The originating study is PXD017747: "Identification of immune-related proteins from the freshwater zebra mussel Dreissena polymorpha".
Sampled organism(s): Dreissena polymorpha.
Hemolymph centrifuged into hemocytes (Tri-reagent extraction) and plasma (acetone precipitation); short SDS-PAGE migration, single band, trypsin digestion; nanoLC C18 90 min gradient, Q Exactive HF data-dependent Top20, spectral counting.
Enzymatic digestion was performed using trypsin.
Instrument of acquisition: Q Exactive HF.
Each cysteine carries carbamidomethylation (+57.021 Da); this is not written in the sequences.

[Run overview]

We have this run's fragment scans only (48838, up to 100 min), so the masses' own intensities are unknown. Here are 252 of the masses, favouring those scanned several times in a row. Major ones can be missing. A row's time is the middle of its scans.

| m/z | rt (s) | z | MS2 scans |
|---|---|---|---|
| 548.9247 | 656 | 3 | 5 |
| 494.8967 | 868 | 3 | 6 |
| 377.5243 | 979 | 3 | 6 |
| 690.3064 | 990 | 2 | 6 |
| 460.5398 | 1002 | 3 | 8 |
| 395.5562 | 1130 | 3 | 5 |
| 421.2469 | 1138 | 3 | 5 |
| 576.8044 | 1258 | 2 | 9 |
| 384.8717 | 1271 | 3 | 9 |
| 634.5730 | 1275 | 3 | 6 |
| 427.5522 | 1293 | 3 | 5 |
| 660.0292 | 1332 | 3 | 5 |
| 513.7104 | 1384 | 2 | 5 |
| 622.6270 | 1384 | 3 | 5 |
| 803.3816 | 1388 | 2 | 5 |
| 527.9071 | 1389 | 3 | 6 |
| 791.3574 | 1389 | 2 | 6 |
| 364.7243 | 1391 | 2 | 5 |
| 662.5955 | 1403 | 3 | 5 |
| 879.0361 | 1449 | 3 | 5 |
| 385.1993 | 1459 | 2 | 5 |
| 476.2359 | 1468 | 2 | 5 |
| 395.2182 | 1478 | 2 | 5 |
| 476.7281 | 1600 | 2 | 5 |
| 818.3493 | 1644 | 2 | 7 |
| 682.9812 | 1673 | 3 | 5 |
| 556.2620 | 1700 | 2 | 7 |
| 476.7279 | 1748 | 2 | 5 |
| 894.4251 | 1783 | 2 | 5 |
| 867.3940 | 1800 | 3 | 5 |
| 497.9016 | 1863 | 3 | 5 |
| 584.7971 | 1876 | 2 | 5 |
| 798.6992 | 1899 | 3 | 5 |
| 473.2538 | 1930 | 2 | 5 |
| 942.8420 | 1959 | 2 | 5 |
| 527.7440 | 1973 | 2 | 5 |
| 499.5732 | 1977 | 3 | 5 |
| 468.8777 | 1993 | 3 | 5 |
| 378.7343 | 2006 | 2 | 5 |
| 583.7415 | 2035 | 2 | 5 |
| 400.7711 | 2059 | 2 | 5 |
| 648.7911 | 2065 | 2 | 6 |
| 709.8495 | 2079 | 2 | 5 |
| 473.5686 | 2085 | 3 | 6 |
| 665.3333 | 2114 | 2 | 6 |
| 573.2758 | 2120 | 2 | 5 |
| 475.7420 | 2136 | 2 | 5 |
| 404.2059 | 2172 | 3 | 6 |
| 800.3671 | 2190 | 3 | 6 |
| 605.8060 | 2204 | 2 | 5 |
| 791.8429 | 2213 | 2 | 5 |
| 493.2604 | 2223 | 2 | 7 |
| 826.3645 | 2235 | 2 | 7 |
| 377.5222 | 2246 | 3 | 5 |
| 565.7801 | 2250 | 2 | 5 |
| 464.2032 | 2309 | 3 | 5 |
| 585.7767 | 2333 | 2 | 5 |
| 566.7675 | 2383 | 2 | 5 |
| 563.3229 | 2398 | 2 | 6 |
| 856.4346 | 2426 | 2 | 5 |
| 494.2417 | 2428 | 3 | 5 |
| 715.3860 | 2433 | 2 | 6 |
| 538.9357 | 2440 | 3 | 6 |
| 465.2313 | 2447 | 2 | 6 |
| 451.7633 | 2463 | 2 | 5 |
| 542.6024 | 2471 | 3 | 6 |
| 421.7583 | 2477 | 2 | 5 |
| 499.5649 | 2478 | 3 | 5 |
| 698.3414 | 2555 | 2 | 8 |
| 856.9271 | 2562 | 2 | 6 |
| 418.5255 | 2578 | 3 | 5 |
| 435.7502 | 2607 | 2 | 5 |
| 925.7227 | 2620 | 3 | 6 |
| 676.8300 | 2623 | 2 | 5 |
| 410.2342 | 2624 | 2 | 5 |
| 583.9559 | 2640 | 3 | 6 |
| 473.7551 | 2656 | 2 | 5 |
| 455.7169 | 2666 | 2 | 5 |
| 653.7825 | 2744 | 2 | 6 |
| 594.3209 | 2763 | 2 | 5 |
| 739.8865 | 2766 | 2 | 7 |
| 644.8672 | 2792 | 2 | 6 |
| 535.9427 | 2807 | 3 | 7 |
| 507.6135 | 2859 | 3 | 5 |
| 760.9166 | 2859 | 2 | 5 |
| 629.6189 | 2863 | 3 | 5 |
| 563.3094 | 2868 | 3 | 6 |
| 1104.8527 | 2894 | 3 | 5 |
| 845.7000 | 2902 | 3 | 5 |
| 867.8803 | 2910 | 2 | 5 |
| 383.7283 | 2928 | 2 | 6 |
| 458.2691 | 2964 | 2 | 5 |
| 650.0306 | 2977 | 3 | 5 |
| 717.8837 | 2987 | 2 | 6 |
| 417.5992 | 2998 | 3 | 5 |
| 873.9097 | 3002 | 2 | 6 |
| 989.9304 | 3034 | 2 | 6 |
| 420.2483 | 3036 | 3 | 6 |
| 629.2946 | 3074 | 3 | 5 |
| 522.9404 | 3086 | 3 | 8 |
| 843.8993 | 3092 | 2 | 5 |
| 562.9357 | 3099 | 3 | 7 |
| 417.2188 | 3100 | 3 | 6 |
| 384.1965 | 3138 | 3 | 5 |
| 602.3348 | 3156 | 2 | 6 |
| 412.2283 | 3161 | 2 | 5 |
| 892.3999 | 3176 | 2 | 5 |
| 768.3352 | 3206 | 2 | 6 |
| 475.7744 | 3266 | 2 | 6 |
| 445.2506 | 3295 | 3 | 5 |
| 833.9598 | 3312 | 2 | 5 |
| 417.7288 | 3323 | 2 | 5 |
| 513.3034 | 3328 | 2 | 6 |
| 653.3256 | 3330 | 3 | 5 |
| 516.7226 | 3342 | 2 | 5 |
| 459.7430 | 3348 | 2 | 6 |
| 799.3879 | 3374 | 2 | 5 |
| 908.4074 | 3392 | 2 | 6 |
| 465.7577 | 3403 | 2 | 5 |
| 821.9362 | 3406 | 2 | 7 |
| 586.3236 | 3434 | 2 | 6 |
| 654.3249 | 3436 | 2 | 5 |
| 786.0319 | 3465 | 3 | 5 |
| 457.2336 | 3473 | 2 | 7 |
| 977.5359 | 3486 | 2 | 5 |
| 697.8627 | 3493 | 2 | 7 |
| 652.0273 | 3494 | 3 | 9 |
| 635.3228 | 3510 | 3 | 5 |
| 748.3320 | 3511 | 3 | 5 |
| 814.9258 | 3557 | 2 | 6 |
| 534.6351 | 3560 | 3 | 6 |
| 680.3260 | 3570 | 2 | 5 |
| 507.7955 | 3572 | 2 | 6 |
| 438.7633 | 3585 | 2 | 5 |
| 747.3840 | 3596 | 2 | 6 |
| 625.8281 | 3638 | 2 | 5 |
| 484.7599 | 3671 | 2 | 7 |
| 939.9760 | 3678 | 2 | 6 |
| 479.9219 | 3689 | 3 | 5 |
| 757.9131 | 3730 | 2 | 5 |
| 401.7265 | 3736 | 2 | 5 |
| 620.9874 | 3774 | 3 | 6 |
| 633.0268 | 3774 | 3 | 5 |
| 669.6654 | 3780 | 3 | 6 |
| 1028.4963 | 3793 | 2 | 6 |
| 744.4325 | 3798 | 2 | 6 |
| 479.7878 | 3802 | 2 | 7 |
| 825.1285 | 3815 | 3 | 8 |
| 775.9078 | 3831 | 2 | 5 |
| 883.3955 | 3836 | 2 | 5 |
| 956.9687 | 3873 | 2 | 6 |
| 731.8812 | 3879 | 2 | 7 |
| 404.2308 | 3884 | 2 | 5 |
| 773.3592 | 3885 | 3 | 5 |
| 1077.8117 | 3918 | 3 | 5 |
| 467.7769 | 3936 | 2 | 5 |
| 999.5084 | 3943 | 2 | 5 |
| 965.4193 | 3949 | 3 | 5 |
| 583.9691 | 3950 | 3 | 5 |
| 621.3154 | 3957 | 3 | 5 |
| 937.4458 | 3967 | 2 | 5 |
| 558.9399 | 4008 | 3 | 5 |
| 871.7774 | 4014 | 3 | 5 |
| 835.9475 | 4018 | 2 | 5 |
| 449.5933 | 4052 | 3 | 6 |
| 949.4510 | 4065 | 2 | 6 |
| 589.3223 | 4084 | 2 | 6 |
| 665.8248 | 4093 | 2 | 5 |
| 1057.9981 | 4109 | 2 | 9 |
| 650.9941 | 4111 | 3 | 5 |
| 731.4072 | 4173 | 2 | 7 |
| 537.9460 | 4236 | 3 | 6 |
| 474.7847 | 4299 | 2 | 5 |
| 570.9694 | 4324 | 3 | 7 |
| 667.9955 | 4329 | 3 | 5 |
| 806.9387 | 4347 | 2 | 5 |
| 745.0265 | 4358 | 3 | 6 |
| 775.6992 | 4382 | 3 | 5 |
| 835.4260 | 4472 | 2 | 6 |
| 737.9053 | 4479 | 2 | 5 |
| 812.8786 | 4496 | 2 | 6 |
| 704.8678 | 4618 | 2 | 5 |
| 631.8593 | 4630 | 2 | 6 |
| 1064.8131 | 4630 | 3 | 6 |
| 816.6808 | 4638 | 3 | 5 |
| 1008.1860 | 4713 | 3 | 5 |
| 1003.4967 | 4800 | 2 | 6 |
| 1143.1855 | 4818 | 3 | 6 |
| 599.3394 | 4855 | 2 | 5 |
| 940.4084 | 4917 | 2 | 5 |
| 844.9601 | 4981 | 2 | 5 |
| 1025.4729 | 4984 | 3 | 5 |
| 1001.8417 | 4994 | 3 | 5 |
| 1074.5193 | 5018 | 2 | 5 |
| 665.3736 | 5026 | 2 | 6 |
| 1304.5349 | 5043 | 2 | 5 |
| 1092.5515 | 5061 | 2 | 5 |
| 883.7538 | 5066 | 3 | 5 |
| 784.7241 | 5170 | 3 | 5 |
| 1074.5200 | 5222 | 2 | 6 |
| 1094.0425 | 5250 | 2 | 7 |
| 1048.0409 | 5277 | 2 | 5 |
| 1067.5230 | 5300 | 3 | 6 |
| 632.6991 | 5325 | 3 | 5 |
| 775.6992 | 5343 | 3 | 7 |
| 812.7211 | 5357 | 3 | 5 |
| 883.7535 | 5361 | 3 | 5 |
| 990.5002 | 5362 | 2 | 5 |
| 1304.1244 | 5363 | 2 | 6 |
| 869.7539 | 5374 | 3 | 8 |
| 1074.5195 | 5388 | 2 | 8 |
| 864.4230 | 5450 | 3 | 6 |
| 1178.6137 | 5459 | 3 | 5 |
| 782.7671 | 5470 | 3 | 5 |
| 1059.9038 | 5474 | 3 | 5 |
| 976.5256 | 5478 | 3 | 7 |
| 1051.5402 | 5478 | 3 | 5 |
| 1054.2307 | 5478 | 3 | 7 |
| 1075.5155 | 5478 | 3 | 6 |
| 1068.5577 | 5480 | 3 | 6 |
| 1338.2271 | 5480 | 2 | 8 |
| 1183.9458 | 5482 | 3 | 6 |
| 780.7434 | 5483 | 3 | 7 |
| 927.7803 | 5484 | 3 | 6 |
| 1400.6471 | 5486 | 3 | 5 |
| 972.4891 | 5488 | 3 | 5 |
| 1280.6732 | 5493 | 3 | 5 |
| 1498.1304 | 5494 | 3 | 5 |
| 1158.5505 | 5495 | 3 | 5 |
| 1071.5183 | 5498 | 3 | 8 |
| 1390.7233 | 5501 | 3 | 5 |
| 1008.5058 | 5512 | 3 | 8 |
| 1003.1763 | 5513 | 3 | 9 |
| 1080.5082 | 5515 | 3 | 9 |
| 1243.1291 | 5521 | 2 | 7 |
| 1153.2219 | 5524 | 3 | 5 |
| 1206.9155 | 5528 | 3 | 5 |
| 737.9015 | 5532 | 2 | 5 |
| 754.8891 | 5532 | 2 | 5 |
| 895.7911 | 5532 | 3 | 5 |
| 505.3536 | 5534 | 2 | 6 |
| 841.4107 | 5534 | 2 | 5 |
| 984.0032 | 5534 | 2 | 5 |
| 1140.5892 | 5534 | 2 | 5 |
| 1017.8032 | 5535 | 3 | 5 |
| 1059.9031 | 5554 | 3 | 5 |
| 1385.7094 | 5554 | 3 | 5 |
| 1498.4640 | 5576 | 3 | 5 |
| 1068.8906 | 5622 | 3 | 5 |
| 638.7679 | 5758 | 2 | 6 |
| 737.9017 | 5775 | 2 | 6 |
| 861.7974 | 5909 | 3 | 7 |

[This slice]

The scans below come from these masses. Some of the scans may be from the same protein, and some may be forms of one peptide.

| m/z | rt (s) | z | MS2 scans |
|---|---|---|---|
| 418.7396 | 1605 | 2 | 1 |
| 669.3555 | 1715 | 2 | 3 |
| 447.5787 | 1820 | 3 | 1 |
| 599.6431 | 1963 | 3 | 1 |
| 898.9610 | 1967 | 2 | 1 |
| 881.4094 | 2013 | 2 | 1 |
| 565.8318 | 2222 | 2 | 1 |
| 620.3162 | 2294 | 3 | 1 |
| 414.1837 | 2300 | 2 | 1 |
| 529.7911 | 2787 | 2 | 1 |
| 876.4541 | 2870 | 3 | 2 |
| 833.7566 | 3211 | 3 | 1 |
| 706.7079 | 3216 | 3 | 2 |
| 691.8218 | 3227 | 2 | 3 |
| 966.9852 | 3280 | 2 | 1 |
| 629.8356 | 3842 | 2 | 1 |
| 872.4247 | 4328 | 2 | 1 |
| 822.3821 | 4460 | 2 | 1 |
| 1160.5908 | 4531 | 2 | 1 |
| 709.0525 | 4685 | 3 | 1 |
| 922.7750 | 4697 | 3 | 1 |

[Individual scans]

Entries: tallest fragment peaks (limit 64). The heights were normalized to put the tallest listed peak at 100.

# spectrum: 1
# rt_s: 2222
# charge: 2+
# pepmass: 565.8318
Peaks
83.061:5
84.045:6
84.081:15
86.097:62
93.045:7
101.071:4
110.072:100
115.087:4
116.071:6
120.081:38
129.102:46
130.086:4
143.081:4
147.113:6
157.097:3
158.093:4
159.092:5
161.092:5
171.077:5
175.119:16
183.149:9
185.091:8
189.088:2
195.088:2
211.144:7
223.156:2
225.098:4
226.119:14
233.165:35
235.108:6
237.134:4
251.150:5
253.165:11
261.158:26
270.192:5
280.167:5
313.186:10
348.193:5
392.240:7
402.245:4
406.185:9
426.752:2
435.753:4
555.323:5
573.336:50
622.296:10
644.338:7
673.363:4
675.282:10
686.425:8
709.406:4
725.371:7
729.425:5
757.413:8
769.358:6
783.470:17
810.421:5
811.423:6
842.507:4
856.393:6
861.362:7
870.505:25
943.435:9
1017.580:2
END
Matched peaks:
147.113 y1 +K
573.336 y6
686.425 y7 +L
783.470 y8 +P
392.240 y8 2+
1017.580 y10 +FS
261.158 b2 +IF
348.193 b3 +S
870.505 b8
435.753 b8 2+
129.102 y1-H2O
130.086 y1-NH3
555.323 y6-H2O
426.752 b8-H2O 2+
233.165 a2
157.097 int(SP-CO)
183.149 int(PL-CO)
185.091 int(SP)
211.144 int(PL)
235.108 int(FS)
313.186 int(PSK)
84.081 imm(K-NH3)
86.097 imm(L/I)
120.081 imm(F)
Proposed sequence: IFSPLPSKGGK
Certainty: secure, 99%

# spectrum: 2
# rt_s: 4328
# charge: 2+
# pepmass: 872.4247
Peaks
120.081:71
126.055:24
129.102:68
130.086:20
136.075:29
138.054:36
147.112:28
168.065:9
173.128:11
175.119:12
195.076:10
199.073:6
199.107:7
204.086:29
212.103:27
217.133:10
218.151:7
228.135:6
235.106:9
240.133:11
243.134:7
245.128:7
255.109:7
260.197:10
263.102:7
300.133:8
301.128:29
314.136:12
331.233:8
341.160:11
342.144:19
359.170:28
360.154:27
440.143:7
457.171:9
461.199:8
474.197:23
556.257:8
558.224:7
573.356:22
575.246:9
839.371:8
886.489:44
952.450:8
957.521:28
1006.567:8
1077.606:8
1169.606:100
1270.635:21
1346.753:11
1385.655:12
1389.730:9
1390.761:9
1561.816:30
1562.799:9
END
Matched peaks:
147.112 y1 +K
218.151 y2 +A
331.233 y3 +I
573.356 y5 +LE
886.489 y8 +PTD
957.521 y9 +A
1169.606 y11 +PD
1270.635 y12 +T
1385.655 y13 +D
212.103 b2 +NP
359.170 b3 +F
474.197 b4 +D
575.246 b5 +T
129.102 y1-H2O
130.086 y1-NH3
195.076 b2-NH3
341.160 b3-H2O
342.144 b3-NH3
457.171 b4-NH3
558.224 b5-NH3
199.107 int(TP)
217.133 int(PF-CO)
235.106 int(FD-CO)
243.134 int(LE)
245.128 int(PF)
263.102 int(FD)
314.136 int(DTP)
360.154 int(PFD)
461.199 int(PFDT)
556.257 int(PTDLE)
120.081 imm(F)
Proposed sequence: NPFDTPDAPTDLEIAK
Certainty: secure, 99%

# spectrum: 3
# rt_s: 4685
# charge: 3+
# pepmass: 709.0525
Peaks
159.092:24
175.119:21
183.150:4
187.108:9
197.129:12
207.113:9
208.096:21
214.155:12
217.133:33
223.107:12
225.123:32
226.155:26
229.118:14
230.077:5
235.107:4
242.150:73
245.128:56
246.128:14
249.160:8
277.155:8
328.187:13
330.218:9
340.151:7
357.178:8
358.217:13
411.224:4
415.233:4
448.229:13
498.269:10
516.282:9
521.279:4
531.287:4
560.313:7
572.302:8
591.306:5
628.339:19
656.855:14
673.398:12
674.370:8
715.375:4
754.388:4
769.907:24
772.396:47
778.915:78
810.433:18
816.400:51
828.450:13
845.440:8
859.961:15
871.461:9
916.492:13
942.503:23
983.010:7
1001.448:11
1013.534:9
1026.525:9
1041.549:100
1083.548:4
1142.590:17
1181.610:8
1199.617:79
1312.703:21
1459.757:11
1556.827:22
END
Matched peaks:
175.119 y1 +R
448.229 y3 +WS
816.400 y7
1041.549 y9 +PK
521.279 y9 2+
1142.590 y10 +T
1199.617 y11 +G
1312.703 y12 +I
656.855 y12 2+
1459.757 y13 +F
1556.827 y14 +P
778.915 y14 2+
828.450 y15 2+ +V
942.503 y17 2+ +LD
242.150 b2 +LQ
1181.610 y11-H2O
591.306 y11-H2O 2+
769.907 y14-H2O 2+
225.123 b2-NH3
214.155 a2
197.129 int(VP)
217.133 int(PF-CO)
226.155 int(PK)
229.118 int(LD)
245.128 int(PF)
328.187 int(LDV)
357.178 int(QLD)
415.233 int(PFIG)
516.282 int(PFIGT)
159.092 imm(W)
Proposed sequence: LQLDVPFIGTPKPAAEWSR
Certainty: secure, 98%

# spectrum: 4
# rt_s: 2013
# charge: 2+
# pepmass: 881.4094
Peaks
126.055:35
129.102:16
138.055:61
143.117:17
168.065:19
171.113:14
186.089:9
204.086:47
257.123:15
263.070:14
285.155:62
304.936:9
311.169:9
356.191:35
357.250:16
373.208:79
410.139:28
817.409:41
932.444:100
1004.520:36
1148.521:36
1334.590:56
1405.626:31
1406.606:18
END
Matched peaks:
357.250 y3 +PIK
932.444 y9
1148.521 y11 +SE
1334.590 y13 +GE
1405.626 y14 +A
171.113 b2 +AV
285.155 b3 +N
356.191 b4 +A
129.102 y1-H2O
143.117 a2
186.089 int(NA)
257.123 int(NAA)
Proposed sequence: AVNAAGESEPSGCSSPIK at M+1
Certainty: probable, 90%

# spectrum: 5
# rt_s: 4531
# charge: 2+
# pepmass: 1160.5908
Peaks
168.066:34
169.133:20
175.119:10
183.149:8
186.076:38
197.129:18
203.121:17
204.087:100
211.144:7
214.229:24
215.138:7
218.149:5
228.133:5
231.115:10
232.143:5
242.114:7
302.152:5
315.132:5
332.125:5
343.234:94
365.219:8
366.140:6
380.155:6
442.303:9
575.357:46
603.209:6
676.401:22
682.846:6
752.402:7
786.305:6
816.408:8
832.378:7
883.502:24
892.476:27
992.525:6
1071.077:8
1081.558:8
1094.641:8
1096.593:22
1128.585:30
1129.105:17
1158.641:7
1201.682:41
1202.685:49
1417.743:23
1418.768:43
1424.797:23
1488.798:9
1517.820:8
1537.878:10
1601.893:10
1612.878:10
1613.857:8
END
Matched peaks:
218.149 y2 +AK
365.219 y3 +F
575.357 y5 +PI
676.401 y6 +T
892.476 y8 +TD
1201.682 y11 +PLV
1417.743 y13 +SE
231.115 b2 +VM
302.152 b3 +A
786.305 b8-NH3
203.121 a2
315.132 int(AEN)
332.125 int(MAE)
1202.685 y11 isotope
Proposed sequence: VMAENSNGVSEPLVTDTPIFAK at M+1
Certainty: favoured, 80%
Other contenders: VMAENSN[Deamidated]GVSEPLVTDTPIFAK, outside chance, 5%
A deamidated peptide is hard to tell from a heavier isotope of the unmodified one.

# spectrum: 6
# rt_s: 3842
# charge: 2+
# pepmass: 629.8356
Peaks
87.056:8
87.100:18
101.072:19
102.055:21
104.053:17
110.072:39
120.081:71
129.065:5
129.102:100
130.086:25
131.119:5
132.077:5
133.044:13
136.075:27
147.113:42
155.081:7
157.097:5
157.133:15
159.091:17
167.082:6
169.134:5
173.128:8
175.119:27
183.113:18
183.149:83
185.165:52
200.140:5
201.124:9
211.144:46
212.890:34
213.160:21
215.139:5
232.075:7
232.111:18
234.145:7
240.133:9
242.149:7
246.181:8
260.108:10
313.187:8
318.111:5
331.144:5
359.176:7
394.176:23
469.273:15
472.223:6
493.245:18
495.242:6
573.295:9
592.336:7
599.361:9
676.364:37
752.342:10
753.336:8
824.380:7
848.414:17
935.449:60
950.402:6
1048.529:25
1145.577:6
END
Matched peaks:
147.113 y1 +K
246.181 y2 +V
676.364 y6
848.414 y8 +GD
935.449 y9 +S
1048.529 y10 +L
1145.577 y11 +P
573.295 y11 2+
211.144 b2 +IP
129.102 y1-H2O
130.086 y1-NH3
183.149 a2
102.055 imm(E)
120.081 imm(F)
Proposed sequence: IPLSGDGPFEVK
Certainty: probable, 95%

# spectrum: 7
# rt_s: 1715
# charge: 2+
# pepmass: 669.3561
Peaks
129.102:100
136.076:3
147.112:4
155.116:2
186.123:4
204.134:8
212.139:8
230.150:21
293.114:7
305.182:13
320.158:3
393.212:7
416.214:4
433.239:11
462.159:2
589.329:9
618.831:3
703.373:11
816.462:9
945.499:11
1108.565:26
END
Matched peaks:
147.112 y1 +K
204.134 y2 +G
305.182 y3 +T
433.239 y4 +Q
589.329 y6 +GV
703.373 y7 +N
816.462 y8 +L
945.499 y9 +E
1108.565 y10 +Y
618.831 y11 2+ +K
230.150 b2 +TK
393.212 b3 +Y
129.102 y1-H2O
186.123 y2-H2O
416.214 y4-NH3
212.139 b2-H2O
293.114 int(YE)
136.076 imm(Y)
Proposed sequence: TKYELNGVQTGK
Certainty: secure, 99%

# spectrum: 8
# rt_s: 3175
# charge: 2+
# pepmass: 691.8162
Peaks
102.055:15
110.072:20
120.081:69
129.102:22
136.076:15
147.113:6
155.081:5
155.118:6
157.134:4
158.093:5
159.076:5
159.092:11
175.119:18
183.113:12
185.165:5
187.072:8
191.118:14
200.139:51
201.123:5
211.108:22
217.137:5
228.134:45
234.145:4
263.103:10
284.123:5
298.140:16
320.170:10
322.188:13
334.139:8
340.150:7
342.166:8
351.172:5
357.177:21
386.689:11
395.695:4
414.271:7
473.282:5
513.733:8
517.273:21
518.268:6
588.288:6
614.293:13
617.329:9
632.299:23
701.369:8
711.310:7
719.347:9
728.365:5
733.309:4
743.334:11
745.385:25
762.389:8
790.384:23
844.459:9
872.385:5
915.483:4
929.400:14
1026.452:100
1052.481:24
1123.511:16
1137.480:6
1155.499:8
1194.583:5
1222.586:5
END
Matched peaks:
175.119 y1 +R
322.188 y2 +F
614.293 y4 +YE
743.334 y5 +E
872.385 y6 +E
929.400 y7 +G
1026.452 y8 +P
513.733 y8 2+
1155.499 y9 +E
228.134 b2 +NL
357.177 b3 +E
158.093 y1-NH3
1137.480 y9-H2O
211.108 b2-NH3
340.150 b3-NH3
200.139 a2
155.081 int(PG)
159.076 int(GE-CO)
187.072 int(GE)
284.123 int(EPG)
102.055 imm(E)
120.081 imm(F)
136.076 imm(Y)
Proposed sequence: NLEPGEEYEFR
Certainty: secure, 99%

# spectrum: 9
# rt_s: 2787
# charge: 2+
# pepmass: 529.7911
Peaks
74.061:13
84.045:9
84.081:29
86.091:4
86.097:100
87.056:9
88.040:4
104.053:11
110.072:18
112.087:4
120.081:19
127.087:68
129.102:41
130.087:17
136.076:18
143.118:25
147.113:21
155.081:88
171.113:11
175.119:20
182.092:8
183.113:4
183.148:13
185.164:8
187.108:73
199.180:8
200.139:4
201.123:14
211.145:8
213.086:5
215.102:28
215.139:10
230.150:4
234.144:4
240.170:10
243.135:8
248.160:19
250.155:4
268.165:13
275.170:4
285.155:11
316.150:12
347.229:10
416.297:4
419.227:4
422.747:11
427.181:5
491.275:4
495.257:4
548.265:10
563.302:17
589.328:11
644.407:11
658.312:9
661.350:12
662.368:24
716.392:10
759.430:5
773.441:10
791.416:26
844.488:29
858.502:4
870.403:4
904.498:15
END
Matched peaks:
147.113 y1 +K
248.160 y2 +T
347.229 y3 +V
563.302 y5 +TD
662.368 y6 +V
791.416 y7 +E
904.498 y8 +L
155.081 b2 +GP
268.165 b3 +L
129.102 y1-H2O
130.087 y1-NH3
230.150 y2-H2O
250.155 b3-H2O
127.087 a2
240.170 a3
183.113 int(VT-H2O)
183.148 int(PL-CO)
187.108 int(DV-CO)
201.123 int(VT)
211.145 int(PL)
215.102 int(DV)
215.139 int(LE-CO)
243.135 int(LE)
316.150 int(VTD)
74.061 imm(T)
84.045 imm(E-H2O)
84.081 imm(K-NH3)
86.097 imm(L/I)
88.040 imm(D)
Proposed sequence: GPLEVTDVTK
Certainty: secure, 99%

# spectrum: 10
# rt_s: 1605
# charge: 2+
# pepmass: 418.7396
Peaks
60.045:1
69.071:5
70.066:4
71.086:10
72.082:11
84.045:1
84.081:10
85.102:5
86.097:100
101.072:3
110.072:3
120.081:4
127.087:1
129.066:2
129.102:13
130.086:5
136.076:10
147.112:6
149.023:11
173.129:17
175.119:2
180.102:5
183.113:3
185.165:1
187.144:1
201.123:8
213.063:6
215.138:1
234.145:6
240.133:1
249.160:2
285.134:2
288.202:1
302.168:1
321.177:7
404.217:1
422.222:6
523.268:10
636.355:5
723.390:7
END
Matched peaks:
147.112 y1 +K
234.145 y2 +S
321.177 y3 +S
422.222 y4 +T
523.268 y5 +T
636.355 y6 +I
723.390 y7 +S
201.123 b2 +IS
129.102 y1-H2O
130.086 y1-NH3
404.217 y4-H2O
183.113 b2-H2O
173.129 a2
187.144 int(IT-CO)
215.138 int(IT)
302.168 int(SIT)
60.045 imm(S)
84.081 imm(K-NH3)
86.097 imm(L/I)
Proposed sequence: ISITTSSK
Certainty: secure, 99%

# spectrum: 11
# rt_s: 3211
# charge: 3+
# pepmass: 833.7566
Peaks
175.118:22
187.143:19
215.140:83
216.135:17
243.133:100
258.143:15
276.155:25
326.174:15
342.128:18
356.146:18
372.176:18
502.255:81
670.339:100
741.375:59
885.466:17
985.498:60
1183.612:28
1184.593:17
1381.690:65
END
Matched peaks:
276.155 y2 +EK
502.255 y4 +PE
670.339 y6 +PA
741.375 y7 +A
985.498 y9 +PF
1183.612 y11 +PT
1381.690 y13 +PT
243.133 b2 +IE
372.176 b3 +E
258.143 y2-H2O
1184.593 y22-H2O 2+
215.140 a2
216.135 int(SK)
356.146 int(PEE)
Proposed sequence: IEETLTSESKPTPTPFAPAPEEK
Certainty: probable, 90%

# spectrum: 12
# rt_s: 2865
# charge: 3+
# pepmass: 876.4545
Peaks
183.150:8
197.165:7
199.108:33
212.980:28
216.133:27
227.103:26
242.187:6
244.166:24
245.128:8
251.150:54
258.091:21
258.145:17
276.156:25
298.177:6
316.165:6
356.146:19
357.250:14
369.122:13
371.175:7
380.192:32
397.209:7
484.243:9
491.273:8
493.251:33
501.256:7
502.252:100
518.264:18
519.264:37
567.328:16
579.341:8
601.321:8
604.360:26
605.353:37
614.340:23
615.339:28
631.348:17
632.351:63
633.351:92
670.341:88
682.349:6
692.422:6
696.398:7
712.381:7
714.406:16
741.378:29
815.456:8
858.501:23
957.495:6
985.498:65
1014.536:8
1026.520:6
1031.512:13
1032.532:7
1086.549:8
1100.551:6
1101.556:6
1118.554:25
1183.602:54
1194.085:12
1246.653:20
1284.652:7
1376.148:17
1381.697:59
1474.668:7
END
Relative to scan 11, this peptide measures about 128.09 Da heavier. Recurring here: scan 11's y2, y4, y6, y7, y9, y11 and y13.
Matched peaks:
276.156 y2 +EK
502.252 y4 +PE
670.341 y6 +PA
741.378 y7 +A
985.498 y9 +PF
493.251 y9 2+
1086.549 y10 +T
1183.602 y11 +P
1284.652 y12 +T
1381.697 y13 +P
242.187 b2 +KI
601.321 b5 +EET
714.406 b6 +L
815.456 b7 +T
1118.554 b10 +SES
1246.653 b11 +K
258.145 y2-H2O
484.243 y4-H2O
682.349 y13-H2O 2+
696.398 b6-H2O
1100.551 b10-H2O
199.108 int(PT)
216.133 int(SK)
227.103 int(PE)
245.128 int(PF)
316.165 int(PFA)
356.146 int(PEE)
397.209 int(PTPT)
1101.556 b10-H2O isotope
Proposed sequence: KIEETLTSESKPTPTPFAPAPEEK
Certainty: secure, 99%

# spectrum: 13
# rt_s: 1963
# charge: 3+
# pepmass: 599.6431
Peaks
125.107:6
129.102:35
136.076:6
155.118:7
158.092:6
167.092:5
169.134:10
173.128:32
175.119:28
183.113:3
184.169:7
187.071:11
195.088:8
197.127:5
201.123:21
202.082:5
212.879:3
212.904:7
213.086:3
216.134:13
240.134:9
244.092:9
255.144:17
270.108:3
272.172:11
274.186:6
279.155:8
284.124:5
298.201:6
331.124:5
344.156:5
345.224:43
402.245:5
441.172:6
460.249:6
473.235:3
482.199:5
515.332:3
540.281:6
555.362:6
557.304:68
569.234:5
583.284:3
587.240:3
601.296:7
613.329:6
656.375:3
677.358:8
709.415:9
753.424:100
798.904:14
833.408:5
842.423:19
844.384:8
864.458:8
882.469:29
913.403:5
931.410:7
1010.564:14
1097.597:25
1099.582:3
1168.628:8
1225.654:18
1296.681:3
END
Matched peaks:
175.119 y1 +R
274.186 y2 +V
345.224 y3 +A
460.249 y4 +D
557.304 y5 +P
279.155 y5 2+
656.375 y6 +V
753.424 y7 +P
882.469 y8 +E
1010.564 y9 +K
1097.597 y10 +S
1168.628 y11 +A
1225.654 y12 +G
613.329 y12 2+
1296.681 y13 +A
677.358 y14 2+ +G
798.904 y17 2+ +GGE
842.423 y18 2+ +S
201.123 b2 +LS
158.092 y1-NH3
540.281 y5-NH3
864.458 y8-H2O
833.408 y18-H2O 2+
183.113 b2-H2O
240.134 b3-H2O
173.128 a2
169.134 int(PV-CO)
187.071 int(GE)
197.127 int(PV)
202.082 int(SGG)
213.086 int(PD)
216.134 int(SK)
244.092 int(GGE)
284.124 int(PDA)
331.124 int(SGGE)
Proposed sequence: LSGGEGAGASKEPVPDAVR
Certainty: secure, 99%

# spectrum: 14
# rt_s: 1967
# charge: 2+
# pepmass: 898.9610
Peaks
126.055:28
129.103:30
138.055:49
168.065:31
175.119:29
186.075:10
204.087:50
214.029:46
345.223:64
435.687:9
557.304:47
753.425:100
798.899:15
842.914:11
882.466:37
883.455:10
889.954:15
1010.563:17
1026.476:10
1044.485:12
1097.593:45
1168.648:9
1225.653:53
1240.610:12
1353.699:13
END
Same neutral mass as scan 13, in a different charge state and at about the same time. The peaks in common include that scan's y3, y5, y7, y8, y9, y10, y12 and y17 2+.
Matched peaks:
175.119 y1 +R
345.223 y3 +AV
557.304 y5 +PD
753.425 y7 +PV
882.466 y8 +E
1010.563 y9 +K
1097.593 y10 +S
1225.653 y12 +GA
1353.699 y14 +GA
798.899 y17 2+ +GGE
1044.485 b12
1240.610 b14 +PV
1026.476 b12-H2O
889.954 precursor-H2O 2+
Proposed sequence: LSGGEGAGASKEPVPDAVR
Certainty: secure, 99%

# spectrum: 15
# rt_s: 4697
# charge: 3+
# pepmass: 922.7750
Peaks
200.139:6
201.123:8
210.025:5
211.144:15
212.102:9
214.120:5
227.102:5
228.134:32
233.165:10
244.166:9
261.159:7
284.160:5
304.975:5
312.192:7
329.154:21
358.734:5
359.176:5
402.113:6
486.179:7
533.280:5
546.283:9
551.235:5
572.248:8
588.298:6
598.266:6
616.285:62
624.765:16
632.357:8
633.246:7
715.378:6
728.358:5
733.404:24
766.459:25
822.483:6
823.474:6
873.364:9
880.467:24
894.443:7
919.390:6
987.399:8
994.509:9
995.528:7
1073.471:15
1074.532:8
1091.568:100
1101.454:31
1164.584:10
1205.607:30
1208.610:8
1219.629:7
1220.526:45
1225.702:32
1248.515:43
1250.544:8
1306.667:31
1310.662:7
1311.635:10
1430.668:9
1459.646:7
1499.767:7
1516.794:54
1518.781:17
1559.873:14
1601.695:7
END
Matched peaks:
533.280 y4
632.357 y5 +V
733.404 y6 +T
880.467 y7 +F
994.509 y8 +N
1091.568 y9 +P
546.283 y9 2+
1205.607 y10 +N
1306.667 y11 +T
1516.794 y13 +PI
329.154 b3 +RGD
616.285 b5 +WT
873.364 b7 +PC
987.399 b8 +N
1101.454 b9 +N
551.235 b9 2+
1248.515 b10 +F
624.765 b10 2+
715.378 y6-H2O
1074.532 y9-NH3
1499.767 y13-NH3
598.266 b5-H2O
1220.526 a10
200.139 int(NL-CO)
201.123 int(TV)
211.144 int(PI)
212.102 int(NP)
228.134 int(NL)
312.192 int(PIT)
359.176 int(MNL)
486.179 int(PCNN)
633.246 int(PCNNF)
Proposed sequence: RGDWTPCNNFPITNPNFTVMNLR at M+2
Certainty: secure, 99%

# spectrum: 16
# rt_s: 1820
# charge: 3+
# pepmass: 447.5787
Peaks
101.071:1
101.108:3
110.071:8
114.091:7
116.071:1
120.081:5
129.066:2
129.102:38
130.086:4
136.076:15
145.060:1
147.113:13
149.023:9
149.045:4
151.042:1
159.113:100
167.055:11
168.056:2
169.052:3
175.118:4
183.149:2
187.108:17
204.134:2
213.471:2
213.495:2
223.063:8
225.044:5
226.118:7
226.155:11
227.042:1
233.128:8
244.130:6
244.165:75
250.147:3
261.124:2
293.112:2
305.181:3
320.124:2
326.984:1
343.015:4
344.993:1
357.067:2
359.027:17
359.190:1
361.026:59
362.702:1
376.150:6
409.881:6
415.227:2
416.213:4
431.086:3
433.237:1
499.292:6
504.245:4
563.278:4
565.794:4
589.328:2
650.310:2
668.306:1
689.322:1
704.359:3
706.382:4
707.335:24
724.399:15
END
Matched peaks:
147.113 y1 +K
244.165 y2 +P
499.292 y5 +PGT
250.147 y5 2+
724.399 y8 +PGA
362.702 y8 2+
565.794 y11 2+ +YDK
409.881 y12 3+ +P
129.102 y1-H2O
130.086 y1-NH3
226.155 y2-H2O
706.382 y8-H2O
183.149 a2
226.118 int(PGA)
376.150 int(PYD)
504.245 int(PYDK)
101.108 imm(K)
136.076 imm(Y)
Proposed sequence: LPYDKPGAPGTPK
Certainty: probable, 90%

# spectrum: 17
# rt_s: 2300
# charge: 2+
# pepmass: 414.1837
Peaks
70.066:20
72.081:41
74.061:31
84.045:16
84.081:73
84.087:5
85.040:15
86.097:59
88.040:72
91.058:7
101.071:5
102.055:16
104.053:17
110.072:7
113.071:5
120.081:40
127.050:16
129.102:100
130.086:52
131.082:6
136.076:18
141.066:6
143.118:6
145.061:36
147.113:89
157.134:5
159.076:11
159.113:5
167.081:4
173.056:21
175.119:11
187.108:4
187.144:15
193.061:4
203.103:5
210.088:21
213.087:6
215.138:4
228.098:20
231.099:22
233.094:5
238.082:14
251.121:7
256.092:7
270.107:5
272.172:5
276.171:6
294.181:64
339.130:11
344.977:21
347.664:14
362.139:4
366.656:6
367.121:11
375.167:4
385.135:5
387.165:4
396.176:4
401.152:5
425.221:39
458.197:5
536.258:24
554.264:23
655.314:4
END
Matched peaks:
147.113 y1 +K
294.181 y2 +F
425.221 y3 +M
554.264 y4 +E
655.314 y5 +T
173.056 b2 +DG
129.102 y1-H2O
130.086 y1-NH3
276.171 y2-H2O
536.258 y4-H2O
347.664 y6-H2O 2+
256.092 b3-H2O
385.135 b4-H2O
88.040 a1
145.061 a2
131.082 int(GT-CO)
141.066 int(GT-H2O)
159.076 int(GT)
203.103 int(TE-CO)
213.087 int(TE-H2O)
231.099 int(TE)
362.139 int(TEM)
74.061 imm(T)
84.045 imm(E-H2O)
84.081 imm(K-NH3)
102.055 imm(E)
104.053 imm(M)
120.081 imm(F)
Proposed sequence: DGTEMFK
Certainty: secure, 98%

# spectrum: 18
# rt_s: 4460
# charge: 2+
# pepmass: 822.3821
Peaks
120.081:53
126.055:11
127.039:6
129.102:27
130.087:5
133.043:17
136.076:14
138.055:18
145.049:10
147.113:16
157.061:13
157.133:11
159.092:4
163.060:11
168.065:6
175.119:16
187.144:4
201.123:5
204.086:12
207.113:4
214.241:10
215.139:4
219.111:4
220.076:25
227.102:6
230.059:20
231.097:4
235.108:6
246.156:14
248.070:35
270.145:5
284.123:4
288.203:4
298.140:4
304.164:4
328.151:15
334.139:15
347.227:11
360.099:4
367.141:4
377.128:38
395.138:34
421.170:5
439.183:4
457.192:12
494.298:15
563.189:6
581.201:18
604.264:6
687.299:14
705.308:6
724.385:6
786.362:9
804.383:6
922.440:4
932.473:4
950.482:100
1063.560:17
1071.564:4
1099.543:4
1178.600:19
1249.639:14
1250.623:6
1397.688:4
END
Matched peaks:
147.113 y1 +K
347.227 y3 +TV
494.298 y4 +F
724.385 y6 +TE
950.482 y8 +PE
1063.560 y9 +I
1178.600 y10 +D
1249.639 y11 +A
248.070 b2 +CS
395.138 b3 +F
581.201 b5 +AD
129.102 y1-H2O
130.087 y1-NH3
932.473 y8-H2O
230.059 b2-H2O
377.128 b3-H2O
563.189 b5-H2O
133.043 a1
220.076 a2
367.141 a3
201.123 int(TV)
207.113 int(SF-CO)
219.111 int(FA)
227.102 int(PE)
231.097 int(ET)
235.108 int(SF)
328.151 int(PET)
334.139 int(FAD)
421.170 int(SFAD)
457.192 int(PETE)
604.264 int(PETEF)
705.308 int(PETEFT)
120.081 imm(F)
Proposed sequence: CSFADIPETEFTVK
Certainty: secure, 99%

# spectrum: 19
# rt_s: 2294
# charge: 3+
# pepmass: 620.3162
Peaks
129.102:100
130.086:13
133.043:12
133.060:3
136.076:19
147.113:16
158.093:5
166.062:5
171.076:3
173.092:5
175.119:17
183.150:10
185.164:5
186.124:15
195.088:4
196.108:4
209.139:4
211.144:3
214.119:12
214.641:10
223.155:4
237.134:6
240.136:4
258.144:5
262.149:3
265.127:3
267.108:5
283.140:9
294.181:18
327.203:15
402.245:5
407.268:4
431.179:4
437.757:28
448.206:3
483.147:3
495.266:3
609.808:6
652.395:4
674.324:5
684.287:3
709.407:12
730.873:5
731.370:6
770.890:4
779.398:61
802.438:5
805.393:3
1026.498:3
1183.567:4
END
Matched peaks:
175.119 y1 +R
262.149 y2 +S
437.757 y7 2+
495.266 y8 2+ +D
609.808 y10 2+ +ND
674.324 y11 2+ +E
730.873 y12 2+ +L
779.398 y13 2+ +P
158.093 y1-NH3
770.890 y13-NH3 2+
283.140 b3-H2O
684.287 int(PLENDD)
731.370 y12 2+ isotope
Proposed sequence: DGKPLENDDTRIEISR at M+1
Certainty: secure, 99%

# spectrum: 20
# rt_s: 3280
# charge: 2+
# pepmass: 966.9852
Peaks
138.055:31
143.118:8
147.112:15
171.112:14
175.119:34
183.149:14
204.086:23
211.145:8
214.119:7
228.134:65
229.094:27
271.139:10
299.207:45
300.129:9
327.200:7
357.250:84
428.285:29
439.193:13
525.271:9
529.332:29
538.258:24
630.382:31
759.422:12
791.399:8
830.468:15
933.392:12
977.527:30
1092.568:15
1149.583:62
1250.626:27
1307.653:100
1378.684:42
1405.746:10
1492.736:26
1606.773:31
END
Matched peaks:
147.112 y1 +K
357.250 y3 +PI
428.285 y4 +A
529.332 y5 +T
630.382 y6 +T
759.422 y7 +E
830.468 y8 +A
977.527 y9 +F
1092.568 y10 +D
1149.583 y11 +G
1250.626 y12 +T
1307.653 y13 +G
1378.684 y14 +A
1492.736 y15 +N
1606.773 y16 +N
171.112 b2 +VA
228.134 b3 +G
327.200 b4 +V
538.258 b6-NH3
143.118 a2
299.207 a4
183.149 int(PI-CO)
211.145 int(PI)
214.119 int(VN)
229.094 int(NN)
271.139 int(GVN)
300.129 int(NNA)
Proposed sequence: VAGVNNAGTGDFAETTAPIK
Certainty: secure, 99%

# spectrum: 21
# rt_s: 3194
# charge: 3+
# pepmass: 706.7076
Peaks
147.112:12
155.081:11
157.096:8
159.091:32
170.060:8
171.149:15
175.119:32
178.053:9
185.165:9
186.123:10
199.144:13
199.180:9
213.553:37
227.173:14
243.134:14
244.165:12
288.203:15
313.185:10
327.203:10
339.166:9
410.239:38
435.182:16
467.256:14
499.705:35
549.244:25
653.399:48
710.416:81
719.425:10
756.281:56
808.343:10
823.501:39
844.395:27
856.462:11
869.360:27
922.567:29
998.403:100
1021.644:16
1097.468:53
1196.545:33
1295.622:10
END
Matched peaks:
147.112 y1 +K
244.165 y2 +P
653.399 y6
327.203 y6 2+
710.416 y7 +G
823.501 y8 +L
922.567 y9 +V
1021.644 y10 +V
756.281 b7
869.360 b8 +I
435.182 b8 2+
998.403 b9 +E
499.705 b9 2+
1097.468 b10 +V
549.244 b10 2+
1196.545 b11 +V
1295.622 b12 +V
155.081 int(GP)
171.149 int(VV-CO)
199.144 int(VV)
243.134 int(EI)
313.185 int(PSK)
339.166 int(GPPS)
410.239 int(PPSK)
Proposed sequence: HGEDSTEIEVVVLGPPSKPK
Certainty: secure, 99%

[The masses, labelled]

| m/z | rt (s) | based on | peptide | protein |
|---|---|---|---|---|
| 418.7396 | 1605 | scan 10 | ISITTSSK | Uncharacterized protein (A0A9D4G9K4) |
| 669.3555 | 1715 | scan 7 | TKYELNGVQTGK | Cystatin domain-containing protein (A0A9D4CI23) |
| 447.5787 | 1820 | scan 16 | LPYDKPGAPGTPK | non-specific serine/threonine protein kinase (A0A9D4MKL8) |
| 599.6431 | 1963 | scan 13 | LSGGEGAGASKEPVPDAVR | Uncharacterized protein (A0A9D4G9K4) |
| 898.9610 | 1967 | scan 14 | LSGGEGAGASKEPVPDAVR | Uncharacterized protein (A0A9D4G9K4) |
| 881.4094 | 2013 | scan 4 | AVNAAGESEPSGCSSPIK at M+1 | non-specific serine/threonine protein kinase (A0A9D4MKL8) |
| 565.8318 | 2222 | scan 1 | IFSPLPSKGGK | Cystatin domain-containing protein (A0A9D4CI23) |
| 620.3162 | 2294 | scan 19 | DGKPLENDDTRIEISR at M+1 | non-specific serine/threonine protein kinase (A0A9D4MKL8) |
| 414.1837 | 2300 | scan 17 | DGTEMFK | Cystatin domain-containing protein (A0A9D4CI23) |
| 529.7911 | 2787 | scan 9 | GPLEVTDVTK | non-specific serine/threonine protein kinase (A0A9D4MKL8) |
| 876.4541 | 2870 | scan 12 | KIEETLTSESKPTPTPFAPAPEEK | Uncharacterized protein (A0A9D4G9K4) |
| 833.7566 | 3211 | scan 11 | IEETLTSESKPTPTPFAPAPEEK | Uncharacterized protein (A0A9D4G9K4) |
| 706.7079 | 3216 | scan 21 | HGEDSTEIEVVVLGPPSKPK | non-specific serine/threonine protein kinase (A0A9D4MKL8) |
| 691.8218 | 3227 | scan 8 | NLEPGEEYEFR | non-specific serine/threonine protein kinase (A0A9D4MKL8) |
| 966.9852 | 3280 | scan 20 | VAGVNNAGTGDFAETTAPIK | non-specific serine/threonine protein kinase (A0A9D4MKL8) |
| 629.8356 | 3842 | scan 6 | IPLSGDGPFEVK | non-specific serine/threonine protein kinase (A0A9D4MKL8) |
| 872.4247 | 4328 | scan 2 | NPFDTPDAPTDLEIAK | non-specific serine/threonine protein kinase (A0A9D4MKL8) |
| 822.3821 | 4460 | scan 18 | CSFADIPETEFTVK | non-specific serine/threonine protein kinase (A0A9D4MKL8) |
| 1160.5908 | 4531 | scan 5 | VMAENSNGVSEPLVTDTPIFAK at M+1 (uncertain) | non-specific serine/threonine protein kinase (A0A9D4MKL8) |
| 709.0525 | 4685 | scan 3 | LQLDVPFIGTPKPAAEWSR | non-specific serine/threonine protein kinase (A0A9D4MKL8) |
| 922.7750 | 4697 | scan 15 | RGDWTPCNNFPITNPNFTVMNLR at M+2 | non-specific serine/threonine protein kinase (A0A9D4MKL8) |

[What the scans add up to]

- Scans 1, 7 and 17: 3 peptides of Cystatin domain-containing protein (DPMN_051146, A0A9D4CI23). These scans cover residues 37-43 and 74-96 of its 105 residues.
- Scans 2, 3, 4, 5, 6, 8, 9, 15, 16, 18, 19, 20 and 21: 13 peptides of non-specific serine/threonine protein kinase (DPMN_000993, A0A9D4MKL8). These scans cover residues 655-670, 731-749, 1091-1120, 1497-1512, 1544-1566, 1858-1903, 1945-1958, 1970-1989, 2371-2388 and 2512-2523 of its 2639 residues.
- Scans 10, 11, 12, 13 and 14: 4 peptides of Uncharacterized protein (DPMN_139757, A0A9D4G9K4). These scans cover residues 95-113, 136-159 and 177-184 of its 186 residues.